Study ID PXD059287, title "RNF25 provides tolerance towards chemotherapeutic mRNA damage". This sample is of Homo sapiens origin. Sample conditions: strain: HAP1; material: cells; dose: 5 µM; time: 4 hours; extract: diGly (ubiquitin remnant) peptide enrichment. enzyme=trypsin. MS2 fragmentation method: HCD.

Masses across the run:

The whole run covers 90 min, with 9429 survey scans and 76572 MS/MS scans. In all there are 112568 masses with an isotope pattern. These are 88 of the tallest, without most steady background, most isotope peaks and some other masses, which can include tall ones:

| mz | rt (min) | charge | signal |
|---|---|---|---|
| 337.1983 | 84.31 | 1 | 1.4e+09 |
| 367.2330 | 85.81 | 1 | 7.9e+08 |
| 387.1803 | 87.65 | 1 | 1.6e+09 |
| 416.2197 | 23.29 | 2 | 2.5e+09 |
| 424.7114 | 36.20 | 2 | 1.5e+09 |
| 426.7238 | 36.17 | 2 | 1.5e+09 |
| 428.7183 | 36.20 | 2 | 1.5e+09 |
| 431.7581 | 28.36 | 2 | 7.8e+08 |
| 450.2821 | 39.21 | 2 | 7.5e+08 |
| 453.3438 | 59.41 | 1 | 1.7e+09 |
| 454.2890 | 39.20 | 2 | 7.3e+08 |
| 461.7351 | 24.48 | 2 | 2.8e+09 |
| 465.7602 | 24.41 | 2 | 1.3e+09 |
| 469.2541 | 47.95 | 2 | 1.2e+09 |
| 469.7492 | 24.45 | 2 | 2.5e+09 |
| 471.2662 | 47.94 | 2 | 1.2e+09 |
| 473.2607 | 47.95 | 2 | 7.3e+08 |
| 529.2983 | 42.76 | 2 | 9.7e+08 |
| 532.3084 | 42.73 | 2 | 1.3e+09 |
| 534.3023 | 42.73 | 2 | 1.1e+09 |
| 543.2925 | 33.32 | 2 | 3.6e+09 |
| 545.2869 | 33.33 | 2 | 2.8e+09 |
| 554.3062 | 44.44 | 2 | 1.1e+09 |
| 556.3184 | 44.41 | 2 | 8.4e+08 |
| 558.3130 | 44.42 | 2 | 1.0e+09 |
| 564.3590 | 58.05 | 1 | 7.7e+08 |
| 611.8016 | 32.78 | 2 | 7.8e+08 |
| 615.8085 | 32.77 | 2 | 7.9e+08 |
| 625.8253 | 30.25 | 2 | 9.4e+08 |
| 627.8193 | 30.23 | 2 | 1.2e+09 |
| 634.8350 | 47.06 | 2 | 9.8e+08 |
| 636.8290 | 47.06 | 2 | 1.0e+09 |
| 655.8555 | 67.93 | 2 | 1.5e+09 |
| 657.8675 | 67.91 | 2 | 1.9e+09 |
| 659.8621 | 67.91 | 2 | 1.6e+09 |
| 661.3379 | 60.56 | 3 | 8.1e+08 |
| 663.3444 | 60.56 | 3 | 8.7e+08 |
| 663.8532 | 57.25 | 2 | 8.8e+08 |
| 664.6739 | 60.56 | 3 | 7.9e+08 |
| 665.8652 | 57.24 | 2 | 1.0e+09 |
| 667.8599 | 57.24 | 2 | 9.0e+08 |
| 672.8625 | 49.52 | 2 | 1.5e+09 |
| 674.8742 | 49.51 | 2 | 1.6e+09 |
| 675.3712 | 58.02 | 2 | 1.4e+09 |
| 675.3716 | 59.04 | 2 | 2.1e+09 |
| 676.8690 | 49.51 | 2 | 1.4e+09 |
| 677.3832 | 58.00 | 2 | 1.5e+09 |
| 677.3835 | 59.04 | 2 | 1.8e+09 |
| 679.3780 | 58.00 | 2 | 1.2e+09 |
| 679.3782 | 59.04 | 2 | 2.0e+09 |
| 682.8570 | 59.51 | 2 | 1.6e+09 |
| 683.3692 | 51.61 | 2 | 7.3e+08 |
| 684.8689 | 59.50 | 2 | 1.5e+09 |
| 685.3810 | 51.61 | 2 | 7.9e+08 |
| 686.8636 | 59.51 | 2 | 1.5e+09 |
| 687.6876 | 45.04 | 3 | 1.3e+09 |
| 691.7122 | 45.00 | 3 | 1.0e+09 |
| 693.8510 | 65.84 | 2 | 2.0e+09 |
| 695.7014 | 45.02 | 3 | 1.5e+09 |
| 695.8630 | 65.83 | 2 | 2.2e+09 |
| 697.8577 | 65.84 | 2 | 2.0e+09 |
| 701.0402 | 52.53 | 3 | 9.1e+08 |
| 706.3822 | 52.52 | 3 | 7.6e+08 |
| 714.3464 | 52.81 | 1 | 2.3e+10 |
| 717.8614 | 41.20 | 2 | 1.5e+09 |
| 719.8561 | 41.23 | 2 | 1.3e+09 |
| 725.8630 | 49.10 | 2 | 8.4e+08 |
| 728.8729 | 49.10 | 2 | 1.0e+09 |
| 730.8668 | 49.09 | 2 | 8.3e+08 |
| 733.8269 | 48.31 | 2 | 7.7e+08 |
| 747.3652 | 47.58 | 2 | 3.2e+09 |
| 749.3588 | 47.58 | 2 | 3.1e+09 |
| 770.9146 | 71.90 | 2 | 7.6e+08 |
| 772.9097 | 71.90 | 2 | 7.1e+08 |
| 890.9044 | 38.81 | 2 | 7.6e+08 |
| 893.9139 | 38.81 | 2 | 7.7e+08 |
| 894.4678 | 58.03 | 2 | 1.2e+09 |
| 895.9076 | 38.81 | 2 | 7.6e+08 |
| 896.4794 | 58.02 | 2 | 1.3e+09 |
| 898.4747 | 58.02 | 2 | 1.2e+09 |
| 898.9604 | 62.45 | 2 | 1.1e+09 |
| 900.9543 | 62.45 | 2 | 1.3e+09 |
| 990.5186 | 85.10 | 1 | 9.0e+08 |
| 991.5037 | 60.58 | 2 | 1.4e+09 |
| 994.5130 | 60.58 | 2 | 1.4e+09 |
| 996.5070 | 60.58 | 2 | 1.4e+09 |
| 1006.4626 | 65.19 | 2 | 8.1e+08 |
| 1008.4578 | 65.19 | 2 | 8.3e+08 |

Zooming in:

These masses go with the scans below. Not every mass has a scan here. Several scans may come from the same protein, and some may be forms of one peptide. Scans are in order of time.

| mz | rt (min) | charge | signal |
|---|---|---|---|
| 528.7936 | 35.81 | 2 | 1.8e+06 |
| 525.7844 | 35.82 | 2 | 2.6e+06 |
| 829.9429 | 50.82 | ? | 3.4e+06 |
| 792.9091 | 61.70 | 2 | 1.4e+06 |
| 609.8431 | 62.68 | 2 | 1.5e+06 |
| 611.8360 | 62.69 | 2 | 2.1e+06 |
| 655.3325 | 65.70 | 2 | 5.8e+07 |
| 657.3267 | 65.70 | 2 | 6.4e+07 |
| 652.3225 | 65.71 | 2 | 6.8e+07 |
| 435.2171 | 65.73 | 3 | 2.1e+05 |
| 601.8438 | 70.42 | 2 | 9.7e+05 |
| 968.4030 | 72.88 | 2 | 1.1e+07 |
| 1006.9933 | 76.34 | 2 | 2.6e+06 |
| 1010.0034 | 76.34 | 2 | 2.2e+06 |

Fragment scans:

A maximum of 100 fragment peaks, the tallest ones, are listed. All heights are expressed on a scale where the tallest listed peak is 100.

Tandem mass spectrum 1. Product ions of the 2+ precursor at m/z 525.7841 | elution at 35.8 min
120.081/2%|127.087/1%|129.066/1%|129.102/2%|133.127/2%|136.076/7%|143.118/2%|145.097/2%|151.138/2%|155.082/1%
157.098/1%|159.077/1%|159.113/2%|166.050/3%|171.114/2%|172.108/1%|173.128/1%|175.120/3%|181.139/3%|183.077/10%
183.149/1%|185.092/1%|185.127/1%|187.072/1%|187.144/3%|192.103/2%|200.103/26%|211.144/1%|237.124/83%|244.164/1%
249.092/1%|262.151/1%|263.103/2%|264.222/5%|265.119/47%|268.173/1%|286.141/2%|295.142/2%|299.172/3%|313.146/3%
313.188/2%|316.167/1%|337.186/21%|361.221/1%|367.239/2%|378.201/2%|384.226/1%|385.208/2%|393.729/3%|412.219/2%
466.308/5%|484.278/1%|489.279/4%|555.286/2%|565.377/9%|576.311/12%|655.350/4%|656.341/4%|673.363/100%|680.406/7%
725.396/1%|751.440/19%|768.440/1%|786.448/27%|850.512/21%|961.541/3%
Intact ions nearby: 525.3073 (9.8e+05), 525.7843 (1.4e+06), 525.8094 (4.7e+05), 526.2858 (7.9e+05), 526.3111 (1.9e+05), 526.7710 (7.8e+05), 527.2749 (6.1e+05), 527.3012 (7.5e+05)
Ions assigned:
| m/z | ion |
|---|---|
| 175.120 | y1 |
| 262.151 | y2 |
| 361.221 | y3 |
| 489.279 | y4 |
| 576.311 | y5 |
| 673.363 | y6 |
| 337.186 | y6++ |
| 786.448 | y7 |
| 393.729 | y7++ |
| 265.119 | b2 |
| 378.201 | b3 |
| 655.350 | y6-H2O |
| 656.341 | y6-NH3 |
| 768.440 | y7-H2O |
| 237.124 | a2 |
| 157.098 | int(PS-CO) |
| 183.149 | int(LP-CO) |
| 185.092 | int(PS) |
| 211.144 | int(LP) |
| 412.219 | int(PSQV) |
| 136.076 | imm. Y |
Sequence: TYLPSQVSR, very high, 99%
From: Coatomer subunit beta' (COPB2, P35606)

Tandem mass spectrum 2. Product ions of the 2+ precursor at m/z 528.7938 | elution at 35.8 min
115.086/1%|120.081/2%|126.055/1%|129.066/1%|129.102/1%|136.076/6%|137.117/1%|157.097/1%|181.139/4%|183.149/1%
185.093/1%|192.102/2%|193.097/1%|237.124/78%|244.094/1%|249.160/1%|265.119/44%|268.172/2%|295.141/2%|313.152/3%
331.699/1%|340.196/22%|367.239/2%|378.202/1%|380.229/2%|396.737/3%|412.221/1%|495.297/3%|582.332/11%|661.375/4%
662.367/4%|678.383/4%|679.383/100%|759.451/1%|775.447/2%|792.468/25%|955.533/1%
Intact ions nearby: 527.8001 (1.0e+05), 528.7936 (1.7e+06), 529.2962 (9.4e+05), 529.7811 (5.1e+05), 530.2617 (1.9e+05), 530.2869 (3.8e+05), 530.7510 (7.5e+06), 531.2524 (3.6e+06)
Relative to scan 1, this peptide measures about 6.02 Da heavier. The peaks in common include scan 1's b2 and b3. Moved by the same mass: that scan's y1 to 181.139, y2 to 268.172, y3 to 367.239, y4 to 495.297, y5 to 582.332.
Ions assigned:
| m/z | ion |
|---|---|
| 181.139 | y1 |
| 268.172 | y2 |
| 367.239 | y3 |
| 495.297 | y4 |
| 582.332 | y5 |
| 679.383 | y6 |
| 340.196 | y6++ |
| 792.468 | y7 |
| 396.737 | y7++ |
| 955.533 | y8 |
| 265.119 | b2 |
| 378.202 | b3 |
| 661.375 | y6-H2O |
| 775.447 | y7-NH3 |
| 237.124 | a2 |
| 157.097 | int(PS-CO) |
| 185.093 | int(PS) |
| 295.141 | int(PSQ-H2O) |
| 313.152 | int(PSQ) |
| 412.221 | int(PSQV) |
| 136.076 | imm. Y |
Sequence: TYLPSQVSR[Label:13C(6)], very high, 99%
From: Coatomer subunit beta' (COPB2, P35606)

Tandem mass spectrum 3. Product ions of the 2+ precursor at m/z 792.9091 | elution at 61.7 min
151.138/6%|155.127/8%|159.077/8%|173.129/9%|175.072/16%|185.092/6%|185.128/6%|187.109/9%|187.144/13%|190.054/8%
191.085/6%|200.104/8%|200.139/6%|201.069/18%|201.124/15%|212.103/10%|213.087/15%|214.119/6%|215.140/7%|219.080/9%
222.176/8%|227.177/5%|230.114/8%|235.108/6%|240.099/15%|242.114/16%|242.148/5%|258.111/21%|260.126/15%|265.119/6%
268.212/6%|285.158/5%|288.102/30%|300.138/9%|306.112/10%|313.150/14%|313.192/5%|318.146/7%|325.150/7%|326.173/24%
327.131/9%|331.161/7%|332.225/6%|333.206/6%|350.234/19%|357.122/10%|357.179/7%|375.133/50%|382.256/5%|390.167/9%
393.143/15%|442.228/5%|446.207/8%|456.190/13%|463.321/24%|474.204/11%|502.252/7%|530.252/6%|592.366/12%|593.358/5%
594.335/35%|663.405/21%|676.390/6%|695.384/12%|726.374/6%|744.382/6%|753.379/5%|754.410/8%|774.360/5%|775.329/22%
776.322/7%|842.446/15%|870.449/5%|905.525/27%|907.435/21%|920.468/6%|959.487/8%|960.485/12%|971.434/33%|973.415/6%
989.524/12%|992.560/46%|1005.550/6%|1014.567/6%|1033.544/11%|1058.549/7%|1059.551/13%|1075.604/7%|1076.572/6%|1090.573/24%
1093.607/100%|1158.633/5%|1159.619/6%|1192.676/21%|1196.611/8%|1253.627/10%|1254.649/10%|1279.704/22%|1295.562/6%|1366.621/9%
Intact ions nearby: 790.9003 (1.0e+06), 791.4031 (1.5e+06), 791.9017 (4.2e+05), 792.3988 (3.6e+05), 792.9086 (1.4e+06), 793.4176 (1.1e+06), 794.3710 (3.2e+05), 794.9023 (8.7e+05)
Ions assigned:
| m/z | ion |
|---|---|
| 151.138 | y1 |
| 222.176 | y2 |
| 350.234 | y3 |
| 463.321 | y4 |
| 592.366 | y5 |
| 663.405 | y6 |
| 905.525 | y8 |
| 992.560 | y9 |
| 1093.607 | y10 |
| 1192.676 | y11 |
| 1279.704 | y12 |
| 175.072 | b2 |
| 306.112 | b3 |
| 393.143 | b4 |
| 332.225 | y3-H2O |
| 333.206 | y3-NH3 |
| 1075.604 | y10-H2O |
| 1076.572 | y10-NH3 |
| 288.102 | b3-H2O |
| 375.133 | b4-H2O |
| 474.204 | b5-H2O |
| 442.228 | int(AELQ) |
Sequence: SSMSVTSLEAELQAK[Label:2H(4)], very high, 99%
From: Sideroflexin-1 (SFXN1, Q9H9B4)

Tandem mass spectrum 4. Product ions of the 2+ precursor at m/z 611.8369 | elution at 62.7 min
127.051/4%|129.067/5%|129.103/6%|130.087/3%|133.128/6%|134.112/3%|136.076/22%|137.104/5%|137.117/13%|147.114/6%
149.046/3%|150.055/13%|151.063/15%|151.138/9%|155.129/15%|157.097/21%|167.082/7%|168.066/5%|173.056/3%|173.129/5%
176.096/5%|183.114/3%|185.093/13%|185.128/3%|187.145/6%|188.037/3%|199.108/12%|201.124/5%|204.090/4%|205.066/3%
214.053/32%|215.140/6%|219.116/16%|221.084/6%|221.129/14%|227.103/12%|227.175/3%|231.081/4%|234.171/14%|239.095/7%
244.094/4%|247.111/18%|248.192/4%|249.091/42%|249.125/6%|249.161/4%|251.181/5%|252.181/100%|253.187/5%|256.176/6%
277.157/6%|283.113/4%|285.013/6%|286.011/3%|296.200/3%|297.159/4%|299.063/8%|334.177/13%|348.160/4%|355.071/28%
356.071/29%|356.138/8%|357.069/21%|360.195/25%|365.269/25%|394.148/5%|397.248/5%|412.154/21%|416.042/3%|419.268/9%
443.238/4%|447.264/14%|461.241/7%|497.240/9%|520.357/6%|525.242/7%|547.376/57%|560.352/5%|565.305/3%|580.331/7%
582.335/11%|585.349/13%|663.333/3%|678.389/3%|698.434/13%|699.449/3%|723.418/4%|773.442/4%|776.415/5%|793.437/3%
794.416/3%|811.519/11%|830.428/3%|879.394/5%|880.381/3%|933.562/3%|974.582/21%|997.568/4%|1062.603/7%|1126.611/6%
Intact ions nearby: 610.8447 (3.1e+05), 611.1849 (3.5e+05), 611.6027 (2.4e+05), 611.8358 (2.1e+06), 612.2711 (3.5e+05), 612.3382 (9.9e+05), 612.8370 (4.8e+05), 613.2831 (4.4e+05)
Ions assigned:
| m/z | ion |
|---|---|
| 155.129 | y1 |
| 252.181 | y2 |
| 365.269 | y3 |
| 585.349 | y5 |
| 698.434 | y6 |
| 811.519 | y7 |
| 974.582 | y8 |
| 249.091 | b2 |
| 412.154 | b3 |
| 525.242 | b4 |
| 137.117 | y1-H2O |
| 234.171 | y2-H2O |
| 185.093 | b2-CH4SO |
| 231.081 | b2-H2O |
| 394.148 | b3-H2O |
| 461.241 | b4-CH4SO |
| 794.416 | b7-CH4SO |
| 334.177 | int(LGY) |
| 447.264 | int(YLLG) |
| 136.076 | imm. Y |
Sequence: TM[Oxidation]YLLGYIPK[Label:13C(6)15N(2)], very high, 99%
From: Coatomer subunit beta' (COPB2, P35606)

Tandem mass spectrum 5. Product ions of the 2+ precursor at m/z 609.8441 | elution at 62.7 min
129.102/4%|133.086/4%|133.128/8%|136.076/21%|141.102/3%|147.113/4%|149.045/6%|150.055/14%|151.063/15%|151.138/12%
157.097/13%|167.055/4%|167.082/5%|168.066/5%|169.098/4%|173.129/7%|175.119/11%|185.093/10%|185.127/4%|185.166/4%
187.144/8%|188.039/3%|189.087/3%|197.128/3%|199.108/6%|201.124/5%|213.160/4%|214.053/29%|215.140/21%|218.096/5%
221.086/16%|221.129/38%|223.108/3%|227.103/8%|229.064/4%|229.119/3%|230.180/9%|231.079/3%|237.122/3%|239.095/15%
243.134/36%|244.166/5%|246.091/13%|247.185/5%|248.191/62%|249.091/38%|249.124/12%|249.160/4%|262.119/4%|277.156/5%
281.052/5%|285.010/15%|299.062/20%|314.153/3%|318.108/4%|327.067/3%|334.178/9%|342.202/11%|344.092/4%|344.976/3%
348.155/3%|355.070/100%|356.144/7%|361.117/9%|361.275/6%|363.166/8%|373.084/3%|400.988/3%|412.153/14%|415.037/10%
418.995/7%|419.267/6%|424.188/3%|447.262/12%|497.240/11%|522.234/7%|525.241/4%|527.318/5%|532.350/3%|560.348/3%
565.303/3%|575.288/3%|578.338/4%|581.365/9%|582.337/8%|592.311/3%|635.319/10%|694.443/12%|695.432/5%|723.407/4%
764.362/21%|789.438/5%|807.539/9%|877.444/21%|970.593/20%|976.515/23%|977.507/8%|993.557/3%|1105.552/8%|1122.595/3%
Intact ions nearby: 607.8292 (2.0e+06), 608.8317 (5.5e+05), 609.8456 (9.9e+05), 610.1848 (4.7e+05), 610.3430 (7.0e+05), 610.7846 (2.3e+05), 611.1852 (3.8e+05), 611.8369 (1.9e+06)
Compared with scan 4, the neutral mass is about 3.99 Da lighter. Shared peaks include scan 4's b2, b3 and b4. Moved by the same mass: that scan's y1 to 151.138, y2 to 248.191, y3 to 361.275, y5 to 581.365, y6 to 694.443.
Ions assigned:
| m/z | ion |
|---|---|
| 151.138 | y1 |
| 248.191 | y2 |
| 361.275 | y3 |
| 581.365 | y5 |
| 694.443 | y6 |
| 807.539 | y7 |
| 970.593 | y8 |
| 249.091 | b2 |
| 412.153 | b3 |
| 525.241 | b4 |
| 133.128 | y1-H2O |
| 230.180 | y2-H2O |
| 185.093 | b2-CH4SO |
| 231.079 | b2-H2O |
| 348.155 | b3-CH4SO |
| 497.240 | a4 |
| 334.178 | int(LGY) |
| 424.188 | int(M[Oxidation]YL) |
| 447.262 | int(YLLG) |
| 136.076 | imm. Y |
Sequence: TM[Oxidation]YLLGYIPK[Label:2H(4)], very high, 99%
From: Coatomer subunit beta' (COPB2, P35606)

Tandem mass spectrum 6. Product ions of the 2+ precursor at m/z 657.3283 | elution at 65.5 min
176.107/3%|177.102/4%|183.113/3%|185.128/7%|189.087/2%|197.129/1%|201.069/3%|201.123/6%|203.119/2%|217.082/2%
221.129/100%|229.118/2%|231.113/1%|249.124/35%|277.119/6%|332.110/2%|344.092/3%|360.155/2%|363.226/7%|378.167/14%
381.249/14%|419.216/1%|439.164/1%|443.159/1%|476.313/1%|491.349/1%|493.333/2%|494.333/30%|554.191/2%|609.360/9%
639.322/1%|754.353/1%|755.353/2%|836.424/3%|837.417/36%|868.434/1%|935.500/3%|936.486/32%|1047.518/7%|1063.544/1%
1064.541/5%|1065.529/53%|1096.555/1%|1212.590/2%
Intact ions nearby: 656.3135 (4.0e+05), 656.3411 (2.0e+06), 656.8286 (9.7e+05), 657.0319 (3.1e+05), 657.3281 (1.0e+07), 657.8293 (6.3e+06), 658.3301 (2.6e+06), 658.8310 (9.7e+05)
Ions assigned:
| m/z | ion |
|---|---|
| 185.128 | y1 |
| 381.249 | y3 |
| 494.333 | y4 |
| 609.360 | y5 |
| 837.417 | y6 |
| 419.216 | y6++ |
| 936.486 | y7 |
| 1065.529 | y8 |
| 1212.590 | y9 |
| 249.124 | b2 |
| 378.167 | b3 |
| 1047.518 | y8-H2O |
| 231.113 | b2-H2O |
| 360.155 | b3-H2O |
| 221.129 | a2 |
| 197.129 | int(PV) |
| 201.123 | int(EV-CO) |
| 229.118 | int(EV) |
| 277.119 | int(FE) |
| 344.092 | int(C[+125.0477]D) |
| 443.159 | int(VC[+125.0477]D) |
Sequence: TFEVC[+125.0477]DLPVR[+10.0083], high, 90%
From: Coatomer subunit beta' (COPB2, P35606)

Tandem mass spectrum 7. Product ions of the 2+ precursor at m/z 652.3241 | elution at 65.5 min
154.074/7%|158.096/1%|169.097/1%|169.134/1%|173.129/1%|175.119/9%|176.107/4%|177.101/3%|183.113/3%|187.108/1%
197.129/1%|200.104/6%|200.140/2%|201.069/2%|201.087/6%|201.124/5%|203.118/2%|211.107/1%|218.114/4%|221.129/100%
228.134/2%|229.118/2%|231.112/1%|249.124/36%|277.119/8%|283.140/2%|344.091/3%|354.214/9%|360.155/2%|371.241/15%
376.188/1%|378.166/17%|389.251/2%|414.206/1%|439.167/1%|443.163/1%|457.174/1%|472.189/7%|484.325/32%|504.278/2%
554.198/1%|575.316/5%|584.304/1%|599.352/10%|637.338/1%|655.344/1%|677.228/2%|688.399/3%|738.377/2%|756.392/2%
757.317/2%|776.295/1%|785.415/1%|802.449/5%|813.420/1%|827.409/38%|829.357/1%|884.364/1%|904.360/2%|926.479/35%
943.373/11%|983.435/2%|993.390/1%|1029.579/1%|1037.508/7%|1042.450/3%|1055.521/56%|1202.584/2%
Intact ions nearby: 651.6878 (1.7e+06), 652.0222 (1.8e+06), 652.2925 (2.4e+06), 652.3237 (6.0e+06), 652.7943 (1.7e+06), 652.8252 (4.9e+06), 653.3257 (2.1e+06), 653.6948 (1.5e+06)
Compared with scan 6, this peptide measures about 10.01 Da lighter. Recurring here: scan 6's b2 and b3. Moved by the same mass: scan 6's y1 to 175.119, y3 to 371.241, y4 to 484.325, y5 to 599.352, y6 to 827.409.
Ions assigned:
| m/z | ion |
|---|---|
| 175.119 | y1 |
| 371.241 | y3 |
| 484.325 | y4 |
| 599.352 | y5 |
| 827.409 | y6 |
| 414.206 | y6++ |
| 926.479 | y7 |
| 1055.521 | y8 |
| 1202.584 | y9 |
| 249.124 | b2 |
| 378.166 | b3 |
| 354.214 | y3-NH3 |
| 1037.508 | y8-H2O |
| 231.112 | b2-H2O |
| 360.155 | b3-H2O |
| 221.129 | a2 |
| 169.134 | int(PV-CO) |
| 197.129 | int(PV) |
| 201.124 | int(EV-CO) |
| 211.107 | int(EV-H2O) |
| 229.118 | int(EV) |
| 277.119 | int(FE) |
| 344.091 | int(C[+125.0477]D) |
| 376.188 | int(FEV) |
| 439.167 | int(EVC[+125.0477]-H2O) |
| 443.163 | int(VC[+125.0477]D) |
| 457.174 | int(EVC[+125.0477]) |
Sequence: TFEVC[+125.0477]DLPVR, high, 90%
From: Coatomer subunit beta' (COPB2, P35606)
Probable co-eluting peptide: TPASINATPANINLADLTR, 3+, precursor 651.69. Ions: y3 389.251, y4 504.278, y5 575.316, b6 584.304, b7 655.344, y6 688.399, b8 756.392

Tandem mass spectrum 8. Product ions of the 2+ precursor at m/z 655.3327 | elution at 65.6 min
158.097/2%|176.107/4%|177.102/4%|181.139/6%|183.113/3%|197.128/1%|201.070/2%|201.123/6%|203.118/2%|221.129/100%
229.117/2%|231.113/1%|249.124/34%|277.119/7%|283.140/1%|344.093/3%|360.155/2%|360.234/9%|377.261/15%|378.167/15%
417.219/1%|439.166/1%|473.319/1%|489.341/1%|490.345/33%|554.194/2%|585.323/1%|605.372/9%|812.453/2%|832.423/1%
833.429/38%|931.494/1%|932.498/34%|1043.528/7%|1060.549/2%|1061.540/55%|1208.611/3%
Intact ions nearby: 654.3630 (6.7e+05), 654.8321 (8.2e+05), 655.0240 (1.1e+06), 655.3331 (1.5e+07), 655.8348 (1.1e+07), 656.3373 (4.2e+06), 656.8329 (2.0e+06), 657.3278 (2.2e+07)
Against scan 7, the neutral mass is about 6.02 Da heavier. The peaks in common include that scan's b2 and b3. Shifted by that mass: scan 7's y1 to 181.139, y3 to 377.261, y4 to 490.345, y5 to 605.372, y6 to 833.429.
Ions assigned:
| m/z | ion |
|---|---|
| 181.139 | y1 |
| 377.261 | y3 |
| 490.345 | y4 |
| 605.372 | y5 |
| 833.429 | y6 |
| 417.219 | y6++ |
| 932.498 | y7 |
| 1061.540 | y8 |
| 1208.611 | y9 |
| 249.124 | b2 |
| 378.167 | b3 |
| 360.234 | y3-NH3 |
| 473.319 | y4-NH3 |
| 1043.528 | y8-H2O |
| 231.113 | b2-H2O |
| 360.155 | b3-H2O |
| 221.129 | a2 |
| 197.128 | int(PV) |
| 201.123 | int(EV-CO) |
| 229.117 | int(EV) |
| 277.119 | int(FE) |
| 344.093 | int(C[+125.0477]D) |
Sequence: TFEVC[+125.0477]DLPVR[+6.0201], high, 90%
From: Coatomer subunit beta' (COPB2, P35606)

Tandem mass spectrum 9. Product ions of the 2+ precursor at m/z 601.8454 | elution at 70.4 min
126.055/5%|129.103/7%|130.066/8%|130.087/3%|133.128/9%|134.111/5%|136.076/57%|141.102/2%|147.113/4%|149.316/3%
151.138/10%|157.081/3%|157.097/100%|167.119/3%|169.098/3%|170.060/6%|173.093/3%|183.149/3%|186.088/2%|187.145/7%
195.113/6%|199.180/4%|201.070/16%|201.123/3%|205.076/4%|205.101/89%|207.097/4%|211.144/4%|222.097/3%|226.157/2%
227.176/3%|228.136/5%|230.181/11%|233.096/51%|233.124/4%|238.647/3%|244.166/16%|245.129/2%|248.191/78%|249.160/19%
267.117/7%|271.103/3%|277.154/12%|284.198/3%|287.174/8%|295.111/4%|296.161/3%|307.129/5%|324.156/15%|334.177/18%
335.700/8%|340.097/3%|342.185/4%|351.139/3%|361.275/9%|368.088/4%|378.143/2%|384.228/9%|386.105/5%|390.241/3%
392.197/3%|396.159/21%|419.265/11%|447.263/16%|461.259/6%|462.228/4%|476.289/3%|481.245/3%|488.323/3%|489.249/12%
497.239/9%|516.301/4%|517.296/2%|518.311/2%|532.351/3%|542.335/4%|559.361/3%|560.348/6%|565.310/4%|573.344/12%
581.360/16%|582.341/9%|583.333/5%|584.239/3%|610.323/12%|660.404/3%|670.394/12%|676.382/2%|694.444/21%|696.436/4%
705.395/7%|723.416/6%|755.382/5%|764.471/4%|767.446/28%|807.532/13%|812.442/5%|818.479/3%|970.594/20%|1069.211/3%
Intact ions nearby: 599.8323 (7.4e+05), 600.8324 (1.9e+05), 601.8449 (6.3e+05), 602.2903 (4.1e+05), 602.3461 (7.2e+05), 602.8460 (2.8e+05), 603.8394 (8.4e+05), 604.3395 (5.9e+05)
Relative to scan 5, this peptide measures about 16.00 Da lighter. The peaks in common include scan 5's y1, y2, y3, y5, y6, y7 and y8. Moved by the same mass: that scan's b2 to 233.096, b3 to 396.159.
Ions assigned:
| m/z | ion |
|---|---|
| 151.138 | y1 |
| 248.191 | y2 |
| 361.275 | y3 |
| 581.360 | y5 |
| 694.444 | y6 |
| 807.532 | y7 |
| 970.594 | y8 |
| 233.096 | b2 |
| 396.159 | b3 |
| 133.128 | y1-H2O |
| 134.111 | y1-NH3 |
| 230.181 | y2-H2O |
| 205.101 | a2 |
| 284.198 | int(LLG) |
| 334.177 | int(LGY) |
| 390.241 | int(YLL) |
| 447.263 | int(YLLG) |
| 136.076 | imm. Y |
Sequence: TMYLLGYIPK[Label:2H(4)], very high, 99%
From: Coatomer subunit beta' (COPB2, P35606)

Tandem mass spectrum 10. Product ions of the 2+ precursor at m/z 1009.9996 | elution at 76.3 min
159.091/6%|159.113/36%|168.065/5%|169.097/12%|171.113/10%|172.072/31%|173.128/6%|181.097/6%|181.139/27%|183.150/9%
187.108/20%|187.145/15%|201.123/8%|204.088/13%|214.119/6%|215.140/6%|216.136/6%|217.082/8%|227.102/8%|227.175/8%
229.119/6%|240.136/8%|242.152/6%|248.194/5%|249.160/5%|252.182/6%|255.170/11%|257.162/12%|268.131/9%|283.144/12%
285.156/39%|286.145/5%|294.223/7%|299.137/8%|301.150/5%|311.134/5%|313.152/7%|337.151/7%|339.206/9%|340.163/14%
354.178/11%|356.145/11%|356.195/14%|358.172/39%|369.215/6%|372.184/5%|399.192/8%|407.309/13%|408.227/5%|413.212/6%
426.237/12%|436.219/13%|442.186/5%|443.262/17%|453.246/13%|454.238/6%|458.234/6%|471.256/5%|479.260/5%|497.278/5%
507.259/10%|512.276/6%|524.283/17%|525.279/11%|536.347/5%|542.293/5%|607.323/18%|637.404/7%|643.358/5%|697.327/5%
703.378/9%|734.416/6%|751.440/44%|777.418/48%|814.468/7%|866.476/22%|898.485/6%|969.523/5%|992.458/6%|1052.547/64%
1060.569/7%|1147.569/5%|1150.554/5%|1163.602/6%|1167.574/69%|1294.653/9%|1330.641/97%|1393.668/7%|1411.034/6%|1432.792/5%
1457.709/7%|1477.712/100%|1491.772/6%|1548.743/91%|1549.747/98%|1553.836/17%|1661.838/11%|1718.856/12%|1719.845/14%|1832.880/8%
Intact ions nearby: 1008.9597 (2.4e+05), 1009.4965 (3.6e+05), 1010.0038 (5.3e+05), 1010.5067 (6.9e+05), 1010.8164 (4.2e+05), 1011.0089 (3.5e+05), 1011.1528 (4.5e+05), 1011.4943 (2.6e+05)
Ions assigned:
| m/z | ion |
|---|---|
| 181.139 | y1 |
| 294.223 | y2 |
| 407.309 | y3 |
| 536.347 | y4 |
| 637.404 | y5 |
| 751.440 | y6 |
| 866.476 | y7 |
| 1052.547 | y8 |
| 1167.574 | y9 |
| 1330.641 | y10 |
| 1477.712 | y11 |
| 1548.743 | y12 |
| 1661.838 | y13 |
| 1718.856 | y14 |
| 1832.880 | y15 |
| 187.108 | b2 |
| 301.150 | b3 |
| 358.172 | b4 |
| 471.256 | b5 |
| 542.293 | b6 |
| 734.416 | y6-NH3 |
| 1150.554 | y9-NH3 |
| 169.097 | b2-H2O |
| 283.144 | b3-H2O |
| 340.163 | b4-H2O |
| 453.246 | b5-H2O |
| 524.283 | b6-H2O |
| 159.113 | a2 |
| 443.262 | a5 |
| 171.113 | int(GL) |
| 172.072 | int(NG) |
| 214.119 | int(VN) |
| 227.175 | int(LI) |
| 242.152 | int(GLA) |
| 285.156 | int(NGL) |
| 356.195 | int(NGLA) |
| 159.091 | imm. W |
| 1549.747 | y12 iso1 |
Sequence: SVNGLAFYDWDNTELIR[Label:13C(6)], very high, 99%
From: Coatomer subunit beta' (COPB2, P35606)

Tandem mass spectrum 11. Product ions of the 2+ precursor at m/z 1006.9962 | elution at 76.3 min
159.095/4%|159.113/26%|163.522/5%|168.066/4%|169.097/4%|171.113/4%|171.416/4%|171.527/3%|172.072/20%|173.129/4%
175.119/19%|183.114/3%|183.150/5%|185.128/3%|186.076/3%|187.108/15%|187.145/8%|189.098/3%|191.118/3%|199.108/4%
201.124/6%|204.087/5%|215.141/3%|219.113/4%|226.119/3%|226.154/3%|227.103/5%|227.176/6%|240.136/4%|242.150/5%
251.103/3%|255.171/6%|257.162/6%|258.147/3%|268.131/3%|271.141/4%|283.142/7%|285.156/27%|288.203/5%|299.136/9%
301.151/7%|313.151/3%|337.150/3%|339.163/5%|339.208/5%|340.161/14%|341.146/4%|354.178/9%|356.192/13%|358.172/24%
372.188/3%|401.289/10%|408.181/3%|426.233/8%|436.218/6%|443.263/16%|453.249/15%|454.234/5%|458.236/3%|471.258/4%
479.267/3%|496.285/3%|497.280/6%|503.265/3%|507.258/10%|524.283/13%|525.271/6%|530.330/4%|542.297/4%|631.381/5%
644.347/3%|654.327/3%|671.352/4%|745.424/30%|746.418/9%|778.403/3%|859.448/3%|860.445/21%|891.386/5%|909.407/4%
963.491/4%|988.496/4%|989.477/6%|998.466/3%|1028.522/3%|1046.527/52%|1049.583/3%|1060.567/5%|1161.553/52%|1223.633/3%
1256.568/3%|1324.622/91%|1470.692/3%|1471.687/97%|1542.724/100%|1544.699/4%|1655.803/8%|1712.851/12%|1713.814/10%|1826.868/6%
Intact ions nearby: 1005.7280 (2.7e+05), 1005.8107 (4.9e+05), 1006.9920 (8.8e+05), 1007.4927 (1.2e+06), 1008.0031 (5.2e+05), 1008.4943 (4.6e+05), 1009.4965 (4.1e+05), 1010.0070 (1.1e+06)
Relative to scan 10, this peptide measures about 6.01 Da lighter. Recurring here: that scan's b2, b3, b4, b5 and b6. Moved by the same mass: that scan's y4 to 530.330, y6 to 745.424, y8 to 1046.527, y9 to 1161.553, y10 to 1324.622.
Ions assigned:
| m/z | ion |
|---|---|
| 175.119 | y1 |
| 288.203 | y2 |
| 401.289 | y3 |
| 530.330 | y4 |
| 631.381 | y5 |
| 745.424 | y6 |
| 860.445 | y7 |
| 1046.527 | y8 |
| 1161.553 | y9 |
| 1324.622 | y10 |
| 1471.687 | y11 |
| 1542.724 | y12 |
| 1655.803 | y13 |
| 1712.851 | y14 |
| 1826.868 | y15 |
| 187.108 | b2 |
| 301.151 | b3 |
| 358.172 | b4 |
| 471.258 | b5 |
| 542.297 | b6 |
| 1028.522 | y8-H2O |
| 169.097 | b2-H2O |
| 283.142 | b3-H2O |
| 340.161 | b4-H2O |
| 341.146 | b4-NH3 |
| 453.249 | b5-H2O |
| 454.234 | b5-NH3 |
| 524.283 | b6-H2O |
| 525.271 | b6-NH3 |
| 671.352 | b7-H2O |
| 159.113 | a2 |
| 443.263 | a5 |
| 998.466 | prec-NH3++ |
| 171.113 | int(GL) |
| 172.072 | int(NG) |
| 185.128 | int(LA) |
| 191.118 | int(AF-CO) |
| 219.113 | int(AF) |
| 227.176 | int(LI) |
| 242.150 | int(GLA) |
| 271.141 | int(VNG) |
| 285.156 | int(NGL) |
| 356.192 | int(NGLA) |
| 159.095 | imm. W |
Sequence: SVNGLAFYDWDNTELIR, very high, 99%
From: Coatomer subunit beta' (COPB2, P35606)

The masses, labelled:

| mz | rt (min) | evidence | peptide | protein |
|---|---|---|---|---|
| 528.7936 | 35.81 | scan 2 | TYLPSQVSR[Label:13C(6)] | COPB2 |
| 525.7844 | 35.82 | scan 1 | TYLPSQVSR | COPB2 |
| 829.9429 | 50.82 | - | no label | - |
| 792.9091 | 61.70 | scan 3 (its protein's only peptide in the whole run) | SSMSVTSLEAELQAK[Label:2H(4)] | SFXN1 (rests on one peptide) |
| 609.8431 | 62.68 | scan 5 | TM[Oxidation]YLLGYIPK[Label:2H(4)] | COPB2 |
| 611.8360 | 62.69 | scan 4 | TM[Oxidation]YLLGYIPK[Label:13C(6)15N(2)] | COPB2 |
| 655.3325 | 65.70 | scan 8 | TFEVC[+125.0477]DLPVR[+6.0201] | COPB2 |
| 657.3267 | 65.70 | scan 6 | TFEVC[+125.0477]DLPVR[+10.0083] | COPB2 |
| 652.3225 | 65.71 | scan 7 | TFEVC[+125.0477]DLPVR | COPB2 |
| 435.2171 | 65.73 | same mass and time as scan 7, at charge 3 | TFEVC[+125.0477]DLPVR | COPB2 |
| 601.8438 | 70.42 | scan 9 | TMYLLGYIPK[Label:2H(4)] | COPB2 |
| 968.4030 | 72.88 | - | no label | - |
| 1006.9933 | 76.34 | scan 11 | SVNGLAFYDWDNTELIR | COPB2 |
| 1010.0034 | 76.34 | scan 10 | SVNGLAFYDWDNTELIR[Label:13C(6)] | COPB2 |

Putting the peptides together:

- Scans 1, 2, 4, 5, 6, 7, 8, 9, 10 and 11: 4 peptides of Coatomer subunit beta' (COPB2, P35606). These scans cover residues 52-61, 443-459, 560-569 and 760-768 of its 906 residues.